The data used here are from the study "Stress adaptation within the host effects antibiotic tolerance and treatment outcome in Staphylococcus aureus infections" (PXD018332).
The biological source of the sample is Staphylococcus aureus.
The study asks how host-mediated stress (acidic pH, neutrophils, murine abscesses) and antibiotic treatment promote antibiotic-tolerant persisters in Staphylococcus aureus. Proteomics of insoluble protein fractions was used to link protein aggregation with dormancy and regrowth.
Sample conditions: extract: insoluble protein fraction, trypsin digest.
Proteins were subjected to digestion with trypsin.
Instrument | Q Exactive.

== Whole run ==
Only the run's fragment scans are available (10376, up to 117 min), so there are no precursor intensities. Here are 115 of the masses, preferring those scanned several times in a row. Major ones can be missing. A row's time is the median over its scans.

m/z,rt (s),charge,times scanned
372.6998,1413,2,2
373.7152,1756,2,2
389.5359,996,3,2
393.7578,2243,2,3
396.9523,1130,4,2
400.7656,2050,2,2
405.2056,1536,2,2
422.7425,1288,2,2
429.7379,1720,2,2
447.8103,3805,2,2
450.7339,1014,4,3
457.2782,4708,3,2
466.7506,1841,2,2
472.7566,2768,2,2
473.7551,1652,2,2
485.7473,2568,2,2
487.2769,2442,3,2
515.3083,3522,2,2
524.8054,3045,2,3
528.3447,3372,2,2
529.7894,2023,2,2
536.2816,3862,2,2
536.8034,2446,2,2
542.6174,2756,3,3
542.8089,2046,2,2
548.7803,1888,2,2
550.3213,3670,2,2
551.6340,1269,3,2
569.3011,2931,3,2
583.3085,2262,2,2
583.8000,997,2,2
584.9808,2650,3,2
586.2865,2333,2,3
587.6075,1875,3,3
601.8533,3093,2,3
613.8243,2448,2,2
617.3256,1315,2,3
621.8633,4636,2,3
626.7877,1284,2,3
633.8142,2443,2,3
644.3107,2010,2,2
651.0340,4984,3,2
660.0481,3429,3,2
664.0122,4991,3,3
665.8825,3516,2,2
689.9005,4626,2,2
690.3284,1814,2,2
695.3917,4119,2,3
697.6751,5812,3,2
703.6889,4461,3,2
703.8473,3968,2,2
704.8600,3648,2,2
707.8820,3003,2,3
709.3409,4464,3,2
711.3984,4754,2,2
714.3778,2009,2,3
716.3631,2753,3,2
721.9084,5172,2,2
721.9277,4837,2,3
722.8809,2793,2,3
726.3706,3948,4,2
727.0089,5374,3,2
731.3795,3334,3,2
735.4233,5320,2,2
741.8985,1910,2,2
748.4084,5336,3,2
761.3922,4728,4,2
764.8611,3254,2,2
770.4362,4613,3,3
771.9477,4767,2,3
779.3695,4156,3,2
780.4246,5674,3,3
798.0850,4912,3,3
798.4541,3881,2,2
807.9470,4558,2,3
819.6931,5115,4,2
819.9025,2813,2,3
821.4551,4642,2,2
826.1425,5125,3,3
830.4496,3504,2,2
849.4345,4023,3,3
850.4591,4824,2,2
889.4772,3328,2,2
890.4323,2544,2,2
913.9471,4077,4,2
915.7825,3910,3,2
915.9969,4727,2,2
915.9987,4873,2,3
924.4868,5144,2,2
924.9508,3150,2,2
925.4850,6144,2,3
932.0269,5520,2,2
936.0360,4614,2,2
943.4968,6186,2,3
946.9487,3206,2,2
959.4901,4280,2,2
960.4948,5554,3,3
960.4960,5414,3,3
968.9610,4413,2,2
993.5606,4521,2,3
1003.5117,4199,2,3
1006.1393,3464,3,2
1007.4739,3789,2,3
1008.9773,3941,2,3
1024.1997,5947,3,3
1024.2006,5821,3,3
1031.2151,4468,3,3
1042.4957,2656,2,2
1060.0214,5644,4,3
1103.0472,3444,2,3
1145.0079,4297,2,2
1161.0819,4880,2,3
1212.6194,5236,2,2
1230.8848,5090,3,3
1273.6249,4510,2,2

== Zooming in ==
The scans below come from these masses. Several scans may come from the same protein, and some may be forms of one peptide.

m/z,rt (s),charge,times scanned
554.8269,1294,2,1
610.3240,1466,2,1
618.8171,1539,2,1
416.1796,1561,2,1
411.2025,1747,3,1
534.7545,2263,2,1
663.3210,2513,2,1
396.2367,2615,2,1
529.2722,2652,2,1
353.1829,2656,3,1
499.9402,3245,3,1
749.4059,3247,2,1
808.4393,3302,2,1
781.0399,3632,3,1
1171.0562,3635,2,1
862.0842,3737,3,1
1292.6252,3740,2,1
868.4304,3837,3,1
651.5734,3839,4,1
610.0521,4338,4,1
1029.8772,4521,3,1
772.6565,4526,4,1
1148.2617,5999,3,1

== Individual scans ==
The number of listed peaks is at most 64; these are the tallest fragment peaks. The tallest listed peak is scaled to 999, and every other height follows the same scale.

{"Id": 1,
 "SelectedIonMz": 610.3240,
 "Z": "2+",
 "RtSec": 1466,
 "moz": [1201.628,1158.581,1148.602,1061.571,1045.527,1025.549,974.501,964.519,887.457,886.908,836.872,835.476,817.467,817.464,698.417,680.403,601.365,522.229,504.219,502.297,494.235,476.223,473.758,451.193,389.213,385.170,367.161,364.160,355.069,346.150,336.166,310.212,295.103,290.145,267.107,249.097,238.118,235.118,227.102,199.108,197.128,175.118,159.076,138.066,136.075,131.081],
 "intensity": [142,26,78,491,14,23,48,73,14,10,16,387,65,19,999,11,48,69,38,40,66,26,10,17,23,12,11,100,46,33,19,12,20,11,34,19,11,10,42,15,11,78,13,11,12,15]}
Peptide: ASPEHPVLVDR
Confidence in the match: secure
Close rivals: n/a
Protein: Carbamoyl phosphate synthase large chain (carB, P63739)
Peaks accounted for: 131.081 is a2; 159.076 is b2; 175.118 is y1; 197.128 is internal-PV; 199.108 is internal-PE-CO; 227.102 is internal-PE; 235.118 is internal-HP; 238.118 is b3-H2O; 249.097 is internal-EH-H2O; 267.107 is internal-EH; 290.145 is y2; 310.212 is internal-PVL; 346.150 is internal-PEH-H2O; 364.160 is internal-PEH; 367.161 is b4-H2O; 385.170 is b4; 389.213 is y3; 451.193 is internal-SPEH; 473.758 is y8-H2O^2+; 494.235 is a5; 502.297 is y4; 504.219 is b5-H2O; 522.229 is b5; 601.365 is y5; 680.403 is y6-H2O; 698.417 is y6; 817.467 is y7-H2O; 835.476 is y7; 964.519 is y8; 1045.527 is b10; 1061.571 is y9; 1148.602 is y10

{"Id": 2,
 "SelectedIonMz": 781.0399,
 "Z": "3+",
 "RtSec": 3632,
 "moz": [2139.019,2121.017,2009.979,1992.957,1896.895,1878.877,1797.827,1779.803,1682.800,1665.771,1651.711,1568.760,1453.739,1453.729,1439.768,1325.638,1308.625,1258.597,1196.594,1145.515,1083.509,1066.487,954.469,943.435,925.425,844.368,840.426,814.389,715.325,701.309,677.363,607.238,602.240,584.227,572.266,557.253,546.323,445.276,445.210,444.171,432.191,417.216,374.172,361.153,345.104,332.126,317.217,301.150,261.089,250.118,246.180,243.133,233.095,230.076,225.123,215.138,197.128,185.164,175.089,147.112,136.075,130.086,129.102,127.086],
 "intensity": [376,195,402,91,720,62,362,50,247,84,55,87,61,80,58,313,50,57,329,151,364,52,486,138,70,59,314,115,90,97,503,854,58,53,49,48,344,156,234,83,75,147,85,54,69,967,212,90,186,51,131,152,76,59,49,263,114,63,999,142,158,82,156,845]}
Peptide: AMEIVDNDKELENYMTQAVK
Confidence in the match: secure
Close rivals: n/a
Protein: Carbamoyl phosphate synthase large chain (carB, P63739)
Peaks accounted for: 129.102 is y1-H2O; 130.086 is y1-NH3; 136.075 is Imm-Y; 147.112 is y1; 175.089 is a2; 215.138 is internal-EI-CO; 225.123 is internal-EI-H2O; 230.076 is internal-DN; 233.095 is internal-MT; 243.133 is internal-EI; 246.180 is y2; 261.089 is internal-ME; 301.150 is internal-TQA; 317.217 is y3; 332.126 is b3; 345.104 is internal-DND; 361.153 is internal-MTQ; 374.172 is internal-MEI; 417.216 is a4; 432.191 is internal-MTQA; 444.171 is internal-VDND; 445.210 is b4; 445.276 is y4; 546.323 is y5; 677.363 is y6; 840.426 is y7; 954.469 is y8; 1066.487 is y9-NH3; 1083.509 is y9; 1145.515 is b10; 1196.594 is y10; 1258.597 is b11; 1325.638 is y11; 1453.739 is y12; 1568.760 is y13; 1665.771 is y14-NH3; 1682.800 is y14; 1779.803 is y15-H2O; 1797.827 is y15; 1878.877 is y16-H2O; 1896.895 is y16; 1992.957 is y17-NH3; 2009.979 is y17; 2121.017 is y18-H2O; 2139.019 is y18

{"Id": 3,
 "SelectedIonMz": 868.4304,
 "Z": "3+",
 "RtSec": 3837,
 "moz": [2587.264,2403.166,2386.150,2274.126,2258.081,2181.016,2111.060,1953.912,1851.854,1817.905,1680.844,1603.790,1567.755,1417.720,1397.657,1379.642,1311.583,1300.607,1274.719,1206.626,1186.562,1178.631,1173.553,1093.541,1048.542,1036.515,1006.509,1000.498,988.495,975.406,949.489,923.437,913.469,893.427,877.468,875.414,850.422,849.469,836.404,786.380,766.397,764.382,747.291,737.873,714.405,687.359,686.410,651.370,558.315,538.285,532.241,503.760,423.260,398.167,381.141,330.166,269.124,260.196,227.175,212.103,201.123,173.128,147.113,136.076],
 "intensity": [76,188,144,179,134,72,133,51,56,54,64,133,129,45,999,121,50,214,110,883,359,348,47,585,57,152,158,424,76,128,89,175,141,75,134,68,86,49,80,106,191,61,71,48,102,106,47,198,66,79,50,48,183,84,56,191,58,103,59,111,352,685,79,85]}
Peptide: SLEYGVHHLGLPNGESFDLDYIK
Confidence in the match: secure
Close rivals: n/a
Protein: Carbamoyl phosphate synthase large chain (carB, P63739)
Peaks accounted for: 136.076 is Imm-Y; 147.113 is y1; 173.128 is a2; 201.123 is b2; 212.103 is internal-PN; 260.196 is y2; 269.124 is internal-PNG; 330.166 is b3; 398.167 is internal-PNGE; 423.260 is y3; 532.241 is b5-H2O; 538.285 is y4; 651.370 is y5; 737.873 is b14^2+; 766.397 is y6; 786.380 is b7; 913.469 is y7; 923.437 is b8; 1000.498 is y8; 1036.515 is b9; 1093.541 is b10; 1178.631 is a11; 1186.562 is y10; 1206.626 is b11; 1300.607 is y11; 1379.642 is y12-H2O; 1397.657 is y12; 1417.720 is b13; 1567.755 is y14; 1603.790 is b15; 1680.844 is y15; 1817.905 is y16; 2111.060 is y19; 2181.016 is b20; 2274.126 is y20; 2386.150 is y21-NH3; 2403.166 is y21

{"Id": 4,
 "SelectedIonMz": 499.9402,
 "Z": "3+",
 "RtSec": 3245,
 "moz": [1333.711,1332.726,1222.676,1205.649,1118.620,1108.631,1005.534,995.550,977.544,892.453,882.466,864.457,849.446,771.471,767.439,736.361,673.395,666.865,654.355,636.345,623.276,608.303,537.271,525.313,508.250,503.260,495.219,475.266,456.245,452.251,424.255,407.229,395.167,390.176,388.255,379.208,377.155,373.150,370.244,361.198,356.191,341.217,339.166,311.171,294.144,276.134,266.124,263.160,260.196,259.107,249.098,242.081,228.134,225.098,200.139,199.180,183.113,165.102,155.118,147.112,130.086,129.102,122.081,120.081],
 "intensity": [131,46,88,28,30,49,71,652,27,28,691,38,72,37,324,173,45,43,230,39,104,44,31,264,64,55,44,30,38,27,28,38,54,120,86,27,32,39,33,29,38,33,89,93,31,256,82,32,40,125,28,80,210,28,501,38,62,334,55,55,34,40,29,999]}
Peptide: FQNIIDIEHQLK
Confidence in the match: secure
Close rivals: n/a
Protein: Carbamoyl phosphate synthase large chain (carB, P63739)
Peaks accounted for: 120.081 is Imm-F; 129.102 is y1-H2O; 130.086 is y1-NH3; 147.112 is y1; 200.139 is internal-NI-CO; 228.134 is internal-NI; 259.107 is b2-NH3; 260.196 is y2; 263.160 is y4^2+; 266.124 is internal-HQ; 276.134 is b2; 341.217 is internal-NII; 356.191 is internal-QNI; 370.244 is y3-H2O; 373.150 is b3-NH3; 377.155 is internal-EHQ-H2O; 379.208 is internal-HQL; 388.255 is y3; 390.176 is b3; 395.167 is internal-EHQ; 456.245 is internal-NIID; 475.266 is a4; 495.219 is internal-DIEH; 503.260 is b4; 508.250 is internal-IEHQ; 525.313 is y4; 636.345 is y5-H2O; 654.355 is y5; 666.865 is y11-H2O^2+; 767.439 is y6; 864.457 is y7-H2O; 882.466 is y7; 977.544 is y8-H2O; 995.550 is y8; 1108.631 is y9; 1205.649 is y10-NH3; 1222.676 is y10; 1332.726 is y11-H2O

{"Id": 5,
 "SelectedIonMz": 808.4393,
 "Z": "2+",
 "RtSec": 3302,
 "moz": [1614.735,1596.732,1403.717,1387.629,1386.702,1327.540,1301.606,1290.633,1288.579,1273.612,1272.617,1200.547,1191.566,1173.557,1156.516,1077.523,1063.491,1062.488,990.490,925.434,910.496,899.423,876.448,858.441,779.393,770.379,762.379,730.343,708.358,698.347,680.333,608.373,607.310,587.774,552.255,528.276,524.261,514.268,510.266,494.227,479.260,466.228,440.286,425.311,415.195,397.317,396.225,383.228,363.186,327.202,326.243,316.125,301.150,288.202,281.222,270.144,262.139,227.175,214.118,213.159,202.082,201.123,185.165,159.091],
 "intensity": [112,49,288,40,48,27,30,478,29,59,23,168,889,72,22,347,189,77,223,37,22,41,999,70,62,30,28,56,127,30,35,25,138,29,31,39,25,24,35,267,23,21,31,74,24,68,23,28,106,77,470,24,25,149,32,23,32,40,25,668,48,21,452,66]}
Peptide: VILVNSNPATIMTDK
Confidence in the match: secure
Close rivals: n/a
Protein: Carbamoyl phosphate synthase large chain (carB, P63739)
Peaks accounted for: 185.165 is a2; 202.082 is internal-NS; 213.159 is b2; 214.118 is internal-VN; 227.175 is internal-IL; 262.139 is y2; 270.144 is internal-PAT; 301.150 is internal-VNS; 316.125 is internal-NSN; 326.243 is b3; 327.202 is internal-LVN; 363.186 is y3; 383.228 is internal-PATI; 397.317 is a4; 415.195 is internal-VNSN; 425.311 is b4; 440.286 is internal-ILVN; 494.227 is y4; 514.268 is internal-PATIM; 587.774 is y11-NH3^2+; 607.310 is y5; 608.373 is b6-H2O; 708.358 is y6; 779.393 is y7; 858.441 is y8-H2O; 876.448 is y8; 990.490 is y9; 1077.523 is y10; 1173.557 is y11-H2O; 1191.566 is y11; 1272.617 is y12-H2O; 1273.612 is y12-NH3; 1290.633 is y12; 1386.702 is y13-NH3; 1403.717 is y13

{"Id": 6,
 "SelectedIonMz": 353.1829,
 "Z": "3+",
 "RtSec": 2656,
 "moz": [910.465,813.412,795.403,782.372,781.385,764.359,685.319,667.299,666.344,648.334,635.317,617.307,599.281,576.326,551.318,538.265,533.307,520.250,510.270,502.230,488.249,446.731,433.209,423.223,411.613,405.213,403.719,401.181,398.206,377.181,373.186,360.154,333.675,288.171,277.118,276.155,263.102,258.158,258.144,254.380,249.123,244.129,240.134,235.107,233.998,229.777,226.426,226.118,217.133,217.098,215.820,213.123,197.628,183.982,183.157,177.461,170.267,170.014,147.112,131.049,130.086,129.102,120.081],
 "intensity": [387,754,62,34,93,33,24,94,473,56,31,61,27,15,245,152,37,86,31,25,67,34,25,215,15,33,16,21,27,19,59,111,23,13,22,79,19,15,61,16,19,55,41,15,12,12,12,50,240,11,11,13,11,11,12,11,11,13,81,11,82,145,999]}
Peptide: FPFDKFEK
Confidence in the match: secure
Close rivals: n/a
Protein: Carbamoyl phosphate synthase large chain (carB, P63739)
Peaks accounted for: 120.081 is Imm-F; 129.102 is y1-H2O; 130.086 is y1-NH3; 147.112 is y1; 217.133 is a2; 235.107 is internal-FD-CO; 244.129 is internal-DK; 249.123 is internal-FE-CO; 258.144 is y2-H2O; 263.102 is internal-FD; 276.155 is y2; 277.118 is internal-FE; 333.675 is y5^2+; 360.154 is internal-PFD; 398.206 is y6-H2O^2+; 405.213 is y3-H2O; 423.223 is y3; 446.731 is y7-H2O^2+; 488.249 is internal-PFDK; 533.307 is y4-H2O; 538.265 is internal-FDKF; 551.318 is y4; 617.307 is b5-H2O; 635.317 is b5; 648.334 is y5-H2O; 666.344 is y5; 764.359 is internal-PFDKFE; 795.403 is y6-H2O; 813.412 is y6; 910.465 is y7

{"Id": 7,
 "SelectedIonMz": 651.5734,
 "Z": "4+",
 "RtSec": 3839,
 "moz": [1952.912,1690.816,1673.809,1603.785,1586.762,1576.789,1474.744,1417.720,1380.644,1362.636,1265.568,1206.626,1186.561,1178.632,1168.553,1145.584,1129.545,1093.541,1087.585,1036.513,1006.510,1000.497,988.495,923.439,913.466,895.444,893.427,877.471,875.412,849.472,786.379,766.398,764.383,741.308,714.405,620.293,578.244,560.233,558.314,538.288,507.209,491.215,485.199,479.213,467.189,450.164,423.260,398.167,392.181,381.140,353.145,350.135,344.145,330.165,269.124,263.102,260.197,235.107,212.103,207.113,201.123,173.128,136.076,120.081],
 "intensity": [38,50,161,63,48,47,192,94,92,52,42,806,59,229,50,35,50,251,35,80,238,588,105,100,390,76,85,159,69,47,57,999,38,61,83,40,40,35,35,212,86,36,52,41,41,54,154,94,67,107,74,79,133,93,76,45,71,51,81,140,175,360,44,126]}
The same neutral mass as scan 3, in a different charge state and at about the same time. Recurring here: scan 3's b15, y2, y3, y4, y6, y7, y8 and y10.
Peptide: SLEYGVHHLGLPNGESFDLDYIK
Confidence in the match: secure
Close rivals: n/a
Protein: Carbamoyl phosphate synthase large chain (carB, P63739)
Peaks accounted for: 120.081 is Imm-F; 136.076 is Imm-Y; 173.128 is a2; 201.123 is b2; 207.113 is internal-SF-CO; 212.103 is internal-PN; 235.107 is internal-SF; 260.197 is y2; 263.102 is internal-FD; 269.124 is internal-PNG; 330.165 is b3; 344.145 is internal-DLD; 350.135 is internal-EYG; 392.181 is internal-LDY; 398.167 is internal-PNGE; 423.260 is y3; 485.199 is internal-PNGES; 491.215 is internal-FDLD; 507.209 is internal-DLDY; 538.288 is y4; 766.398 is y6; 786.379 is b7; 895.444 is a8; 913.466 is y7; 923.439 is b8; 1000.497 is y8; 1036.513 is b9; 1093.541 is b10; 1129.545 is y9; 1168.553 is y10-H2O; 1178.632 is a11; 1186.561 is y10; 1206.626 is b11; 1417.720 is b13; 1474.744 is b14; 1586.762 is b15-NH3; 1603.785 is b15; 1690.816 is b16; 1952.912 is b18

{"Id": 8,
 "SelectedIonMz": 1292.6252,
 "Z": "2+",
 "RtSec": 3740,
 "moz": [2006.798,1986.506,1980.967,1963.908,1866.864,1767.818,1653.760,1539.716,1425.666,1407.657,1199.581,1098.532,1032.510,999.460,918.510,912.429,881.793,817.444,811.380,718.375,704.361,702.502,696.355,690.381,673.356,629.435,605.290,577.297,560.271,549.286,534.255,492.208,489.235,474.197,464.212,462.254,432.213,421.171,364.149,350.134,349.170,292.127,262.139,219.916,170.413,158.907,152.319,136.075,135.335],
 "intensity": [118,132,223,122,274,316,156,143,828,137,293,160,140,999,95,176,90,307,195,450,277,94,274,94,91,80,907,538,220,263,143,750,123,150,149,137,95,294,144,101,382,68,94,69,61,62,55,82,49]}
Peptide: AGYEAIIVNNNPETVSTDFSISDK
Confidence in the match: secure
Close rivals: n/a
Protein: Carbamoyl phosphate synthase large chain (carB, P63739)
Peaks accounted for: 136.075 is Imm-Y; 262.139 is y2; 292.127 is b3; 349.170 is y3; 350.134 is internal-GYE; 364.149 is internal-YEA; 421.171 is b4; 462.254 is y4; 464.212 is a5; 474.197 is b5-H2O; 492.208 is b5; 549.286 is y5; 577.297 is a6; 605.290 is b6; 690.381 is a7; 696.355 is y6; 718.375 is b7; 811.380 is y7; 817.444 is b8; 912.429 is y8; 999.460 is y9; 1098.532 is y10; 1199.581 is y11; 1407.657 is y13-H2O; 1425.666 is y13; 1539.716 is y14; 1653.760 is y15; 1767.818 is y16; 1866.864 is y17

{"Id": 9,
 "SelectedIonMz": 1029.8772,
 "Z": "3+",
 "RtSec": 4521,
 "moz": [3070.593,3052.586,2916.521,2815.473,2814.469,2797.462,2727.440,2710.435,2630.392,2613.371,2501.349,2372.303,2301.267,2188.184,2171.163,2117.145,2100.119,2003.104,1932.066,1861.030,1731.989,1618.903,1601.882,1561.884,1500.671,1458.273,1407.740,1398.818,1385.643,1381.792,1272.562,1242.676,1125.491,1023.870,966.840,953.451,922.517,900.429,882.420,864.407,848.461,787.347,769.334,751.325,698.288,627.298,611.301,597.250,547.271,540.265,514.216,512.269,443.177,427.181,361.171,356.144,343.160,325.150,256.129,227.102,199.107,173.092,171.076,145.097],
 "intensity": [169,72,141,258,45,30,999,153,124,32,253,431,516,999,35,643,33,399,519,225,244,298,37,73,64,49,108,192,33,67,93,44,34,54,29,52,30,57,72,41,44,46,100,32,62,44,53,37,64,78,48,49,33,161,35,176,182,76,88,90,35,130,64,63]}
Peptide: TATSPEEALANAAEIGYPVVVRPSYVLGGR
Confidence in the match: secure
Close rivals: n/a
Protein: a variant or close relative of Carbamoyl phosphate synthase large chain (carB, P63739)
Peaks accounted for: 145.097 is a2; 173.092 is b2; 199.107 is internal-PE-CO; 227.102 is internal-PE; 256.129 is b3-H2O; 343.160 is b4-H2O; 356.144 is internal-PEE; 361.171 is b4; 427.181 is internal-PEEA; 443.177 is internal-SPEE; 540.265 is internal-PEEAL; 611.301 is internal-PEEALA; 769.334 is b8-H2O; 787.347 is b8; 848.461 is y8; 882.420 is b9-H2O; 900.429 is b9; 953.451 is b10-H2O; 1023.870 is precursor-H2O^3+; 1381.792 is y13-NH3; 1398.818 is y13; 1407.740 is y27^2+; 1458.273 is y28^2+; 1561.884 is y14; 1601.882 is y15-NH3; 1618.903 is y15; 1731.989 is y16; 1861.030 is y17; 1932.066 is y18; 2003.104 is y19; 2100.119 is y20-NH3; 2117.145 is y20; 2171.163 is y21-NH3; 2188.184 is y21; 2301.267 is y22; 2372.303 is y23; 2501.349 is y24; 2613.371 is y25-NH3; 2630.392 is y25; 2710.435 is y26-NH3; 2727.440 is y26; 2797.462 is y27-NH3; 2814.469 is y27

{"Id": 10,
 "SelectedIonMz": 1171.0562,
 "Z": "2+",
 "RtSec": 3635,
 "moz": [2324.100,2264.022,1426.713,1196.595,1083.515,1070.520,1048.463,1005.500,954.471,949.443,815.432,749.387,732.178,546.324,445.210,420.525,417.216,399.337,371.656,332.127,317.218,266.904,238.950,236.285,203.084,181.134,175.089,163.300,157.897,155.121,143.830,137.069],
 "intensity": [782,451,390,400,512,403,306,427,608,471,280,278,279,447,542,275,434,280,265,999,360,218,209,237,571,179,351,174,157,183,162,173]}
Same neutral mass as scan 2, at another charge and at about the same time. The peaks in common include scan 2's b3, b4, y3, y5, y8, y9 and y10.
Peptide: AMEIVDNDKELENYMTQAVK
Confidence in the match: probable
Close rivals: n/a
Protein: Carbamoyl phosphate synthase large chain (carB, P63739)
Peaks accounted for: 175.089 is a2; 203.084 is b2; 317.218 is y3; 332.127 is b3; 417.216 is a4; 445.210 is b4; 546.324 is y5; 954.471 is y8; 1005.500 is y17^2+; 1048.463 is b18^2+; 1083.515 is y9; 1196.595 is y10

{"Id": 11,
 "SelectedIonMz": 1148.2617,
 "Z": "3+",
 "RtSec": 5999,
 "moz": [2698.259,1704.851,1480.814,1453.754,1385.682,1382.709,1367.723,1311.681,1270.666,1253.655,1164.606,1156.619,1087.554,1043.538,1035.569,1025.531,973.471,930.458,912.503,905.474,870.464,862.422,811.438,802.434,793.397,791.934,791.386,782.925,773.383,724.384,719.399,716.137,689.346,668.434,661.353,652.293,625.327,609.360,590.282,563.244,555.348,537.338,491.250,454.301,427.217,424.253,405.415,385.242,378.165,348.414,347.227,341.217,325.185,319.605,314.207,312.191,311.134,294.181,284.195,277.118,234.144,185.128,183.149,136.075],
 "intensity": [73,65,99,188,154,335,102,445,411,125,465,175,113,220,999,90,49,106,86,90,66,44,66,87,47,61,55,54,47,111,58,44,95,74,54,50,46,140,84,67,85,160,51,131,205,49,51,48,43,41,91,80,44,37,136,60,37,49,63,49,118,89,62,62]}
Peptide: IAVGLTLDEMLNPITGTSYAAFEPTLDYVISK
Confidence in the match: secure
Close rivals: n/a
Protein: Carbamoyl phosphate synthase large chain (carB, P63739)
Peaks accounted for: 136.075 is Imm-Y; 185.128 is b2; 234.144 is y2; 277.118 is internal-FE; 284.195 is b3; 294.181 is internal-PIT-H2O; 312.191 is internal-PIT; 325.185 is internal-LNP; 341.217 is b4; 347.227 is y3; 378.165 is internal-DYV; 385.242 is internal-GLTL; 427.217 is internal-PTLD; 454.301 is b5; 491.250 is internal-LDYV; 537.338 is b6-H2O; 555.348 is b6; 590.282 is internal-PTLDY; 609.360 is y5; 668.434 is b7; 689.346 is internal-PTLDYV; 724.384 is y6; 912.503 is b9; 973.471 is y18-NH3^2+; 1025.531 is b10-H2O; 1035.569 is y9; 1043.538 is b10; 1156.619 is b11; 1164.606 is y10; 1270.666 is b12; 1311.681 is y11; 1367.723 is b13; 1382.709 is y12; 1453.754 is y13; 1480.814 is b14

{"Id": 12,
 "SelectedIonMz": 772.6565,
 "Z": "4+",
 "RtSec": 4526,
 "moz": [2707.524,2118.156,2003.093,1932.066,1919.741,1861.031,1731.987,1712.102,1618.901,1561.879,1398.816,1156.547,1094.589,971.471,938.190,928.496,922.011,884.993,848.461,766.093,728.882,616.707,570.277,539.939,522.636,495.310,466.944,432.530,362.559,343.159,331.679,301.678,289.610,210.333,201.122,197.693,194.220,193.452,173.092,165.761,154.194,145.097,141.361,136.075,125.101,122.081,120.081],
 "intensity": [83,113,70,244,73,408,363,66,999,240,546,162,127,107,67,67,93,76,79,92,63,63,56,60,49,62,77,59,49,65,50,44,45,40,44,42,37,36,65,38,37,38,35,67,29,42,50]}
Same neutral mass as scan 9, at another charge and at about the same time. Shared peaks include that scan's y8, y13, y14, y15, y16, y17, y18 and y19.
Peptide: TATSPEEALANAAEIGYPVVVRPSYVLGGR
Confidence in the match: probable
Close rivals: n/a
Protein: a variant or close relative of Carbamoyl phosphate synthase large chain (carB, P63739)
Peaks accounted for: 136.075 is Imm-Y; 145.097 is a2; 173.092 is b2; 343.159 is b4-H2O; 466.944 is y13^3+; 848.461 is y8; 922.011 is y17-H2O^2+; 971.471 is b10; 1094.589 is y21^2+; 1156.547 is b12; 1398.816 is y13; 1561.879 is y14; 1618.901 is y15; 1731.987 is y16; 1861.031 is y17; 1932.066 is y18; 2003.093 is y19

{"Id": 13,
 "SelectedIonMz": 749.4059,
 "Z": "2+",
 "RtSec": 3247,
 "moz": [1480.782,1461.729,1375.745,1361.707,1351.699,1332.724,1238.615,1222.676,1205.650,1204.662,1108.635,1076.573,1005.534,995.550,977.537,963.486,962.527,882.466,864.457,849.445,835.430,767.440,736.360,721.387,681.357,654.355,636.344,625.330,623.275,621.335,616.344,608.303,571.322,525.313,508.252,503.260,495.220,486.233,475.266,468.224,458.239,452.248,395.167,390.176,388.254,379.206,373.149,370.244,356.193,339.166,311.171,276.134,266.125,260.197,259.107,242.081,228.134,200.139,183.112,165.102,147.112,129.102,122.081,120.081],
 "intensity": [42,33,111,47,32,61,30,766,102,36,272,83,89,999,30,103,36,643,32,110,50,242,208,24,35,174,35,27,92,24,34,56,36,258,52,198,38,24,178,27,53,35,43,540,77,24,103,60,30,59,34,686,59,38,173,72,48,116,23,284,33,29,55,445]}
Same neutral mass as scan 4, in a different charge state and at about the same time. Recurring here: that scan's y3, y4, y5, y6, y7, y8, y9 and y10.
Peptide: FQNIIDIEHQLK
Confidence in the match: secure
Close rivals: n/a
Protein: Carbamoyl phosphate synthase large chain (carB, P63739)
Peaks accounted for: 120.081 is Imm-F; 129.102 is y1-H2O; 147.112 is y1; 200.139 is internal-NI-CO; 228.134 is internal-NI; 259.107 is b2-NH3; 260.197 is y2; 266.125 is internal-HQ; 276.134 is b2; 356.193 is internal-QNI; 370.244 is y3-H2O; 373.149 is b3-NH3; 379.206 is internal-HQL; 388.254 is y3; 390.176 is b3; 395.167 is internal-EHQ; 475.266 is a4; 486.233 is b4-NH3; 495.220 is internal-DIEH; 503.260 is b4; 508.252 is internal-IEHQ; 525.313 is y4; 616.344 is b5; 636.344 is y5-H2O; 654.355 is y5; 767.440 is y6; 864.457 is y7-H2O; 882.466 is y7; 977.537 is y8-H2O; 995.550 is y8; 1108.635 is y9; 1204.662 is y10-H2O; 1205.650 is y10-NH3; 1222.676 is y10; 1238.615 is b10; 1332.724 is y11-H2O; 1351.699 is b11

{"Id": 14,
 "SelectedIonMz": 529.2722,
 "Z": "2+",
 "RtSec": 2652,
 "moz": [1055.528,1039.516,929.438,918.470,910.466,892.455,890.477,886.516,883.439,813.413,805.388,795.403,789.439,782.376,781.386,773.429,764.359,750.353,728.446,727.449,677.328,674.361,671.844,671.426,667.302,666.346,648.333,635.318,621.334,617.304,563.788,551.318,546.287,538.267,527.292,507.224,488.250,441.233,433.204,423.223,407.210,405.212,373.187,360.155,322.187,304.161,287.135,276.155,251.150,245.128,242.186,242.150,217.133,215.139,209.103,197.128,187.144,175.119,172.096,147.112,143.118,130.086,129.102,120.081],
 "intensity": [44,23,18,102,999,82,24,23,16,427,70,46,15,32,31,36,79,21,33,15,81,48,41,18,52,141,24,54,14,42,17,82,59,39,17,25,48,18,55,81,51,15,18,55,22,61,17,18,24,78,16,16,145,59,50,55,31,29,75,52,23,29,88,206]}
The same neutral mass as scan 6, at another charge and at about the same time. The peaks in common include scan 6's b5, y1, y2, y3, y4, y5, y6 and y7.
Peptide: FPFDKFEK
Confidence in the match: secure
Close rivals: n/a
Protein: Carbamoyl phosphate synthase large chain (carB, P63739)
Peaks accounted for: 120.081 is Imm-F; 129.102 is y1-H2O; 130.086 is y1-NH3; 147.112 is y1; 217.133 is a2; 245.128 is b2; 276.155 is y2; 360.155 is internal-PFD; 405.212 is y3-H2O; 407.210 is y6^2+; 423.223 is y3; 488.250 is internal-PFDK; 507.224 is b4; 538.267 is internal-FDKF; 551.318 is y4; 617.304 is b5-H2O; 635.318 is b5; 648.333 is y5-H2O; 666.346 is y5; 764.359 is internal-PFDKFE; 795.403 is y6-H2O; 813.413 is y6; 892.455 is y7-H2O; 910.466 is y7

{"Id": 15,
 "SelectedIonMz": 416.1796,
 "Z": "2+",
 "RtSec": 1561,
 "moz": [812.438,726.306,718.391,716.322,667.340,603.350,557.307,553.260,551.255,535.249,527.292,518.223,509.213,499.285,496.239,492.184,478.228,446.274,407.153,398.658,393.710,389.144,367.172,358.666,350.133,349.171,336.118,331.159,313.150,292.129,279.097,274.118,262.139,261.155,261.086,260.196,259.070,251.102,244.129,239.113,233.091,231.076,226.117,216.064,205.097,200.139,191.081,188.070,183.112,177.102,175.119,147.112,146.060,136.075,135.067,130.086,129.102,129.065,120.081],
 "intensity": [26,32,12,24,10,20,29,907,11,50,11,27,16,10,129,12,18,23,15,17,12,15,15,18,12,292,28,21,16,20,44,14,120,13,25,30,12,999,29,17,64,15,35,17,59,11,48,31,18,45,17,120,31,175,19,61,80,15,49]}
Peptide: DYGFSDK
Confidence in the match: secure
Close rivals: n/a
Protein: Carbamoyl phosphate synthase large chain (carB, P63739)
Peaks accounted for: 120.081 is Imm-F; 129.102 is y1-H2O; 130.086 is y1-NH3; 136.075 is Imm-Y; 147.112 is y1; 177.102 is internal-GF-CO; 205.097 is internal-GF; 244.129 is y2-H2O; 251.102 is a2; 261.086 is b2-H2O; 262.139 is y2; 274.118 is internal-GFS-H2O; 279.097 is b2; 292.129 is internal-GFS; 331.159 is y3-H2O; 336.118 is b3; 349.171 is y3; 350.133 is internal-FSD; 358.666 is y6^2+; 407.153 is internal-GFSD; 478.228 is y4-H2O; 496.239 is y4; 535.249 is y5-H2O; 553.260 is y5; 716.322 is y6

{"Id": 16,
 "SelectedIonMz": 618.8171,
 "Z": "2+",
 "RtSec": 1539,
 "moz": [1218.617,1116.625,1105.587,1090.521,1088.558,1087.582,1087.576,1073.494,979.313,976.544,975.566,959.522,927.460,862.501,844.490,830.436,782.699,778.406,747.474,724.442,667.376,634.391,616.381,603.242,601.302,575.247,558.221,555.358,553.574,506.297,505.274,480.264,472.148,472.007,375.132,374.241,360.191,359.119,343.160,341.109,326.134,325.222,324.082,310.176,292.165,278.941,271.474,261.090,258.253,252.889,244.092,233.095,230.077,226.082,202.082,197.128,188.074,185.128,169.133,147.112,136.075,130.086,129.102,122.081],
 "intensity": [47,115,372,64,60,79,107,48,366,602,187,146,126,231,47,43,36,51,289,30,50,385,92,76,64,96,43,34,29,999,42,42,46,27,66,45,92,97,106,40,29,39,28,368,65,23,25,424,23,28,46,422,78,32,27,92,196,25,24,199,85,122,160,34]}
Peptide: MENDIKPVYK
Confidence in the match: secure
Close rivals: n/a
Protein: Carbamoyl phosphate synthase large chain (carB, P63739)
Peaks accounted for: 129.102 is y1-H2O; 130.086 is y1-NH3; 136.075 is Imm-Y; 147.112 is y1; 169.133 is internal-PV-CO; 197.128 is internal-PV; 202.082 is internal-ND-CO; 226.082 is internal-EN-H2O; 230.077 is internal-ND; 233.095 is a2; 244.092 is internal-EN; 261.090 is b2; 292.165 is y2-H2O; 310.176 is y2; 325.222 is internal-KPV; 341.109 is internal-END-H2O; 343.160 is internal-NDI; 359.119 is internal-END; 360.191 is internal-PVY; 374.241 is y6^2+; 375.132 is b3; 472.148 is b4-H2O; 480.264 is y8-NH3^2+; 506.297 is y4; 575.247 is a5; 603.242 is b5; 634.391 is y5; 747.474 is y6; 844.490 is y7-H2O; 862.501 is y7; 927.460 is b8; 959.522 is y8-NH3; 976.544 is y8; 1073.494 is b9-NH3; 1087.576 is y9-H2O; 1088.558 is y9-NH3; 1090.521 is b9; 1105.587 is y9

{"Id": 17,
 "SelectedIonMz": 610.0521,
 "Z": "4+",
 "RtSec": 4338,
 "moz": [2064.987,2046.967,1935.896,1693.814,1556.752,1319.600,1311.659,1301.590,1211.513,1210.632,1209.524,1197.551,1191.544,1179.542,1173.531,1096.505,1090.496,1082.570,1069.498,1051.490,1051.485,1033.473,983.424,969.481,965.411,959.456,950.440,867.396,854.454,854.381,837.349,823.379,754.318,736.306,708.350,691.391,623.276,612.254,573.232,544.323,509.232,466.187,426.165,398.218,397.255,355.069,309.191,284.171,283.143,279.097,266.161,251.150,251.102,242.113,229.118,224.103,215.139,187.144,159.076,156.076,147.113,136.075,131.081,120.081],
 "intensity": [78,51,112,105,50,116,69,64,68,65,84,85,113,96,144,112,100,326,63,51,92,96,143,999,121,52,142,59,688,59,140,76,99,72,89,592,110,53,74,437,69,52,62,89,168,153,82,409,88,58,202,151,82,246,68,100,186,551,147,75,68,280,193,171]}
Peptide: GTTLEEIHNMTQIDYFFLHK
Confidence in the match: secure
Close rivals: n/a
Protein: Carbamoyl phosphate synthase large chain (carB, P63739)
Peaks accounted for: 120.081 is Imm-F; 131.081 is a2; 136.075 is Imm-Y; 147.113 is y1; 159.076 is b2; 187.144 is internal-TL-CO; 215.139 is internal-TL; 229.118 is internal-ID; 242.113 is b3-H2O; 251.102 is internal-DY-CO; 251.150 is internal-IH; 266.161 is y2-H2O; 279.097 is internal-DY; 284.171 is y2; 397.255 is y3; 398.218 is internal-FLH; 426.165 is internal-DYF; 509.232 is internal-EEIH; 544.323 is y4; 573.232 is internal-DYFF; 691.391 is y5; 854.454 is y6; 969.481 is y7; 1082.570 is y8; 1210.632 is y9; 1311.659 is y10; 1556.752 is y12; 1693.814 is y13; 2046.967 is y16-H2O; 2064.987 is y16

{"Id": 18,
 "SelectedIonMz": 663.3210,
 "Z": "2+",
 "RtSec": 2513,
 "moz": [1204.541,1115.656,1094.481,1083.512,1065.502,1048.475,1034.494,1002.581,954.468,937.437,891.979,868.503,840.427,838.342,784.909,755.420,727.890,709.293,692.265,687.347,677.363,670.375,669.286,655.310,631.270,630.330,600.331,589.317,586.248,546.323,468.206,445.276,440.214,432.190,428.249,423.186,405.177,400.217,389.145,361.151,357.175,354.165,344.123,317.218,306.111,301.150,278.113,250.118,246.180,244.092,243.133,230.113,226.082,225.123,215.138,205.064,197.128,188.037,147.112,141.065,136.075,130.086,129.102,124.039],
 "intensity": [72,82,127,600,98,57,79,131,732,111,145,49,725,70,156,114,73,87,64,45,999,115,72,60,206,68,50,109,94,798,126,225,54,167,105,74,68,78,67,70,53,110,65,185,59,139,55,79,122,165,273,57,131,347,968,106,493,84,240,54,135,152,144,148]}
Against scan 10, this peptide measures about 1015.47 Da lighter. Shared peaks include that scan's y3, y5, y8 and y9.
Peptide: ELENYMTQAVK
Confidence in the match: secure
Close rivals: n/a
Protein: Carbamoyl phosphate synthase large chain (carB, P63739)
Peaks accounted for: 129.102 is y1-H2O; 130.086 is y1-NH3; 136.075 is Imm-Y; 147.112 is y1; 215.138 is a2; 225.123 is b2-H2O; 226.082 is internal-EN-H2O; 230.113 is internal-TQ; 243.133 is b2; 244.092 is internal-EN; 246.180 is y2; 250.118 is internal-NY-CO; 278.113 is internal-NY; 301.150 is internal-TQA; 317.218 is y3; 354.165 is b3-H2O; 357.175 is internal-LEN; 361.151 is internal-MTQ; 400.217 is internal-TQAV; 428.249 is y4-NH3; 432.190 is internal-MTQA; 445.276 is y4; 468.206 is b4-H2O; 546.323 is y5; 631.270 is b5-H2O; 677.363 is y6; 840.427 is y7; 937.437 is y8-NH3; 954.468 is y8; 1065.502 is y9-H2O; 1083.512 is y9

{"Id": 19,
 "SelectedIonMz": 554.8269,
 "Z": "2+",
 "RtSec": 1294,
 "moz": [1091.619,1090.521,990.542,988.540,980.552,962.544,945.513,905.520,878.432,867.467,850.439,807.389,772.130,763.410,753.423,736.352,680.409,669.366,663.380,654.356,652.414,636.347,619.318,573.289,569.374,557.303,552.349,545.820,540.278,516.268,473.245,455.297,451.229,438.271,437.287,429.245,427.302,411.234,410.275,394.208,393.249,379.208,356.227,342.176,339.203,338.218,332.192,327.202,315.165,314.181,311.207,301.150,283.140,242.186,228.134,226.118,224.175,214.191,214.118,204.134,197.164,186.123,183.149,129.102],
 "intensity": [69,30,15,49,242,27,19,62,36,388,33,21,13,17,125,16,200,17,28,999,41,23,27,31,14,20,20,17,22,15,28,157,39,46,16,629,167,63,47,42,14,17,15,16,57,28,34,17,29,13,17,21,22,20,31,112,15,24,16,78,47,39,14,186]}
Peptide: KINVPQPQGK
Confidence in the match: secure
Close rivals: n/a
Protein: Carbamoyl phosphate synthase large chain (carB, P63739)
Peaks accounted for: 129.102 is y1-H2O; 186.123 is y2-H2O; 204.134 is y2; 214.118 is internal-NV; 214.191 is a2; 224.175 is b2-H2O; 226.118 is internal-PQ; 228.134 is internal-IN; 242.186 is b2; 283.140 is internal-PQG; 314.181 is y3-H2O; 315.165 is y3-NH3; 327.202 is internal-INV; 332.192 is y3; 338.218 is b3-H2O; 339.203 is b3-NH3; 356.227 is b3; 411.234 is y4-H2O; 427.302 is a4; 429.245 is y4; 437.287 is b4-H2O; 438.271 is b4-NH3; 451.229 is internal-PQPQ; 455.297 is b4; 540.278 is y5-NH3; 545.820 is precursor-H2O^2+; 552.349 is b5; 557.303 is y5; 652.414 is a6; 654.356 is y6; 663.380 is b6-NH3; 680.409 is b6; 753.423 is y7; 850.439 is y8-NH3; 867.467 is y8; 905.520 is b8; 945.513 is b9-NH3; 962.544 is b9; 980.552 is y9

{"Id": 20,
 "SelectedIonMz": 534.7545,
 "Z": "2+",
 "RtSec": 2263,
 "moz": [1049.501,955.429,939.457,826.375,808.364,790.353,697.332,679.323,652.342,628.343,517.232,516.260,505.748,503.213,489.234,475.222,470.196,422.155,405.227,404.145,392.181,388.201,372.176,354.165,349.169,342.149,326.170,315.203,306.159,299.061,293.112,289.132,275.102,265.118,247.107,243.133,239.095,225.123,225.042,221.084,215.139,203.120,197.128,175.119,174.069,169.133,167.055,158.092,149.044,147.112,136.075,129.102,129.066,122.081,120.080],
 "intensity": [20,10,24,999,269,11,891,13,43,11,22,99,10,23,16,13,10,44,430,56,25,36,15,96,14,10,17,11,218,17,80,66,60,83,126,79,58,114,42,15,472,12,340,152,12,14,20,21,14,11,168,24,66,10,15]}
Peptide: EIEYEVMR
Confidence in the match: secure
Close rivals: n/a
Protein: Carbamoyl phosphate synthase large chain (carB, P63739)
Peaks accounted for: 136.075 is Imm-Y; 158.092 is y1-NH3; 175.119 is y1; 215.139 is a2; 225.123 is b2-H2O; 243.133 is b2; 265.118 is internal-EY-CO; 275.102 is internal-EY-H2O; 289.132 is y2-NH3; 293.112 is internal-EY; 306.159 is y2; 349.169 is y5^2+; 354.165 is b3-H2O; 372.176 is b3; 388.201 is y3-NH3; 392.181 is internal-YEV; 404.145 is internal-EYE-H2O; 405.227 is y3; 422.155 is internal-EYE; 516.260 is y4-H2O; 517.232 is b4-H2O; 679.323 is y5-H2O; 697.332 is y5; 808.364 is y6-H2O; 826.375 is y6; 939.457 is y7

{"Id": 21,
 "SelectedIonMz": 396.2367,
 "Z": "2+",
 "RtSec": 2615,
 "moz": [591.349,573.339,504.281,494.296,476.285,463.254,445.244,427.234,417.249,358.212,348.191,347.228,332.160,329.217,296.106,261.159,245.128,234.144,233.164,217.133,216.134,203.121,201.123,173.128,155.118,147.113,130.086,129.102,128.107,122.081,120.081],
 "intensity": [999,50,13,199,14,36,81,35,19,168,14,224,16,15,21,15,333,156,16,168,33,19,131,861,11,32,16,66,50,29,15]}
Peptide: TVPFLSK
Confidence in the match: secure
Close rivals: n/a
Protein: Carbamoyl phosphate synthase large chain (carB, P63739)
Peaks accounted for: 120.081 is Imm-F; 129.102 is y1-H2O; 130.086 is y1-NH3; 147.113 is y1; 173.128 is a2; 201.123 is b2; 216.134 is y2-H2O; 217.133 is internal-PF-CO; 233.164 is internal-FL-CO; 234.144 is y2; 245.128 is internal-PF; 261.159 is internal-FL; 329.217 is y3-H2O; 347.228 is y3; 348.191 is internal-FLS; 358.212 is internal-PFL; 417.249 is a4; 427.234 is b4-H2O; 445.244 is b4; 476.285 is y4-H2O; 494.296 is y4; 573.339 is y5-H2O; 591.349 is y5

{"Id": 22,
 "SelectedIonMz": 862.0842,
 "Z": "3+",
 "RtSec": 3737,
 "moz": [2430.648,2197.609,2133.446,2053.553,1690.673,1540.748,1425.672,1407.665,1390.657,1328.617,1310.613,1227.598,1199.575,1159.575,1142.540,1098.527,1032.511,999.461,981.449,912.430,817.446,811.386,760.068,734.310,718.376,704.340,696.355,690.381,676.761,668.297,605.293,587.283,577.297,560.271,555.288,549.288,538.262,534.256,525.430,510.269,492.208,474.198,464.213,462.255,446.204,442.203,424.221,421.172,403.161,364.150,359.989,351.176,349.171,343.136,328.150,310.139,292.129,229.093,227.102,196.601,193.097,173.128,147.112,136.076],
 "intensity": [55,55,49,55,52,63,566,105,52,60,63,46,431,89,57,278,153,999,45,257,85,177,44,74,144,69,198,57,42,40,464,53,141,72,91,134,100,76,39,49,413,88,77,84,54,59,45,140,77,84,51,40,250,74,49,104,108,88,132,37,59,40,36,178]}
The same neutral mass as scan 8, at another charge and at about the same time. Recurring here: scan 8's y5, y6, y7, y8, y9, y10, y11 and y13.
Peptide: AGYEAIIVNNNPETVSTDFSISDK
Confidence in the match: secure
Close rivals: n/a
Protein: Carbamoyl phosphate synthase large chain (carB, P63739)
Peaks accounted for: 136.076 is Imm-Y; 147.112 is y1; 227.102 is internal-PE; 229.093 is internal-NN; 292.129 is b3; 310.139 is internal-PET-H2O; 328.150 is internal-PET; 343.136 is internal-NNN; 349.171 is y3; 364.150 is internal-YEA; 403.161 is b4-H2O; 421.172 is b4; 442.203 is internal-VNNN; 462.255 is y4; 464.213 is a5; 474.198 is b5-H2O; 492.208 is b5; 549.288 is y5; 577.297 is a6; 587.283 is b6-H2O; 605.293 is b6; 690.381 is a7; 696.355 is y6; 704.340 is y13-H2O^2+; 718.376 is b7; 811.386 is y7; 817.446 is b8; 912.430 is y8; 981.449 is y9-H2O; 999.461 is y9; 1098.527 is y10; 1142.540 is b11-NH3; 1159.575 is b11; 1199.575 is y11; 1310.613 is y12-H2O; 1328.617 is y12; 1407.665 is y13-H2O; 1425.672 is y13

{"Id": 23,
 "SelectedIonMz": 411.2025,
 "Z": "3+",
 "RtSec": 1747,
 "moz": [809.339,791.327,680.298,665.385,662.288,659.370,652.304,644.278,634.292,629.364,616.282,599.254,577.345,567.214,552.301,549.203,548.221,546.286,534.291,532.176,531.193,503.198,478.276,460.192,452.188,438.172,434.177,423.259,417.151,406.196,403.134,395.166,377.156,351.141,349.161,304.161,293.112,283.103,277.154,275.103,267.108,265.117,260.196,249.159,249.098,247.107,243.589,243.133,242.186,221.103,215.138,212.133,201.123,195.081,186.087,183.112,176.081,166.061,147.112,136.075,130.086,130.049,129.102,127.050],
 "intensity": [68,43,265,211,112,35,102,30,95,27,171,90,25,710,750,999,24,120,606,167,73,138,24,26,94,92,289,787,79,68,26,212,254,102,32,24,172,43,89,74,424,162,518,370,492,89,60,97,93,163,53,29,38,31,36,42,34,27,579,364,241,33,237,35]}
Peptide: EHQGDLEYLK
Confidence in the match: secure
Close rivals: n/a
Protein: Carbamoyl phosphate synthase large chain (carB, P63739)
Peaks accounted for: 129.102 is y1-H2O; 130.086 is y1-NH3; 136.075 is Imm-Y; 147.112 is y1; 186.087 is internal-QG; 212.133 is y3^2+; 215.138 is internal-LE-CO; 242.186 is y2-H2O; 243.133 is internal-LE; 249.098 is b2-H2O; 249.159 is internal-YL-CO; 260.196 is y2; 265.117 is internal-EY-CO; 267.108 is b2; 275.103 is b5-H2O^2+; 277.154 is internal-YL; 293.112 is internal-EY; 377.156 is b3-H2O; 395.166 is b3; 406.196 is internal-LEY; 423.259 is y3; 434.177 is b4-H2O; 438.172 is internal-HQGD; 452.188 is b4; 534.291 is y4-H2O; 549.203 is b5-H2O; 552.301 is y4; 567.214 is b5; 652.304 is a6; 662.288 is b6-H2O; 665.385 is y5; 680.298 is b6; 791.327 is b7-H2O; 809.339 is b7

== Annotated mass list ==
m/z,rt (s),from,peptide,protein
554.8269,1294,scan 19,KINVPQPQGK,carB
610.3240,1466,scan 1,ASPEHPVLVDR,carB
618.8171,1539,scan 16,MENDIKPVYK,carB
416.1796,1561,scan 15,DYGFSDK,carB
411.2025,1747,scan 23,EHQGDLEYLK,carB
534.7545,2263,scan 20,EIEYEVMR,carB
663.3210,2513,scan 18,ELENYMTQAVK,carB
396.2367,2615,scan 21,TVPFLSK,carB
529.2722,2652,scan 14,FPFDKFEK,carB
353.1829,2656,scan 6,FPFDKFEK,carB
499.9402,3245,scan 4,FQNIIDIEHQLK,carB
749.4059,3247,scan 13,FQNIIDIEHQLK,carB
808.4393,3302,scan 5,VILVNSNPATIMTDK,carB
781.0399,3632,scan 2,AMEIVDNDKELENYMTQAVK,carB
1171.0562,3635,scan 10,AMEIVDNDKELENYMTQAVK,carB
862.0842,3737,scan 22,AGYEAIIVNNNPETVSTDFSISDK,carB
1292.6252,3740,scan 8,AGYEAIIVNNNPETVSTDFSISDK,carB
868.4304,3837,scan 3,SLEYGVHHLGLPNGESFDLDYIK,carB
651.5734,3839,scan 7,SLEYGVHHLGLPNGESFDLDYIK,carB
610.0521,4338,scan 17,GTTLEEIHNMTQIDYFFLHK,carB
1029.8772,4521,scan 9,TATSPEEALANAAEIGYPVVVRPSYVLGGR,a variant or close relative of carB
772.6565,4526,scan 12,TATSPEEALANAAEIGYPVVVRPSYVLGGR,a variant or close relative of carB
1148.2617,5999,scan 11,IAVGLTLDEMLNPITGTSYAAFEPTLDYVISK,carB

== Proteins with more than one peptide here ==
- Scans 1, 2, 3, 4, 5, 6, 7, 8, 9, 10, 11, 12, 13, 14, 15, 16, 17, 18, 19, 20, 21, 22 and 23: 17 peptides of Carbamoyl phosphate synthase large chain (carB, P63739) or of its close relatives.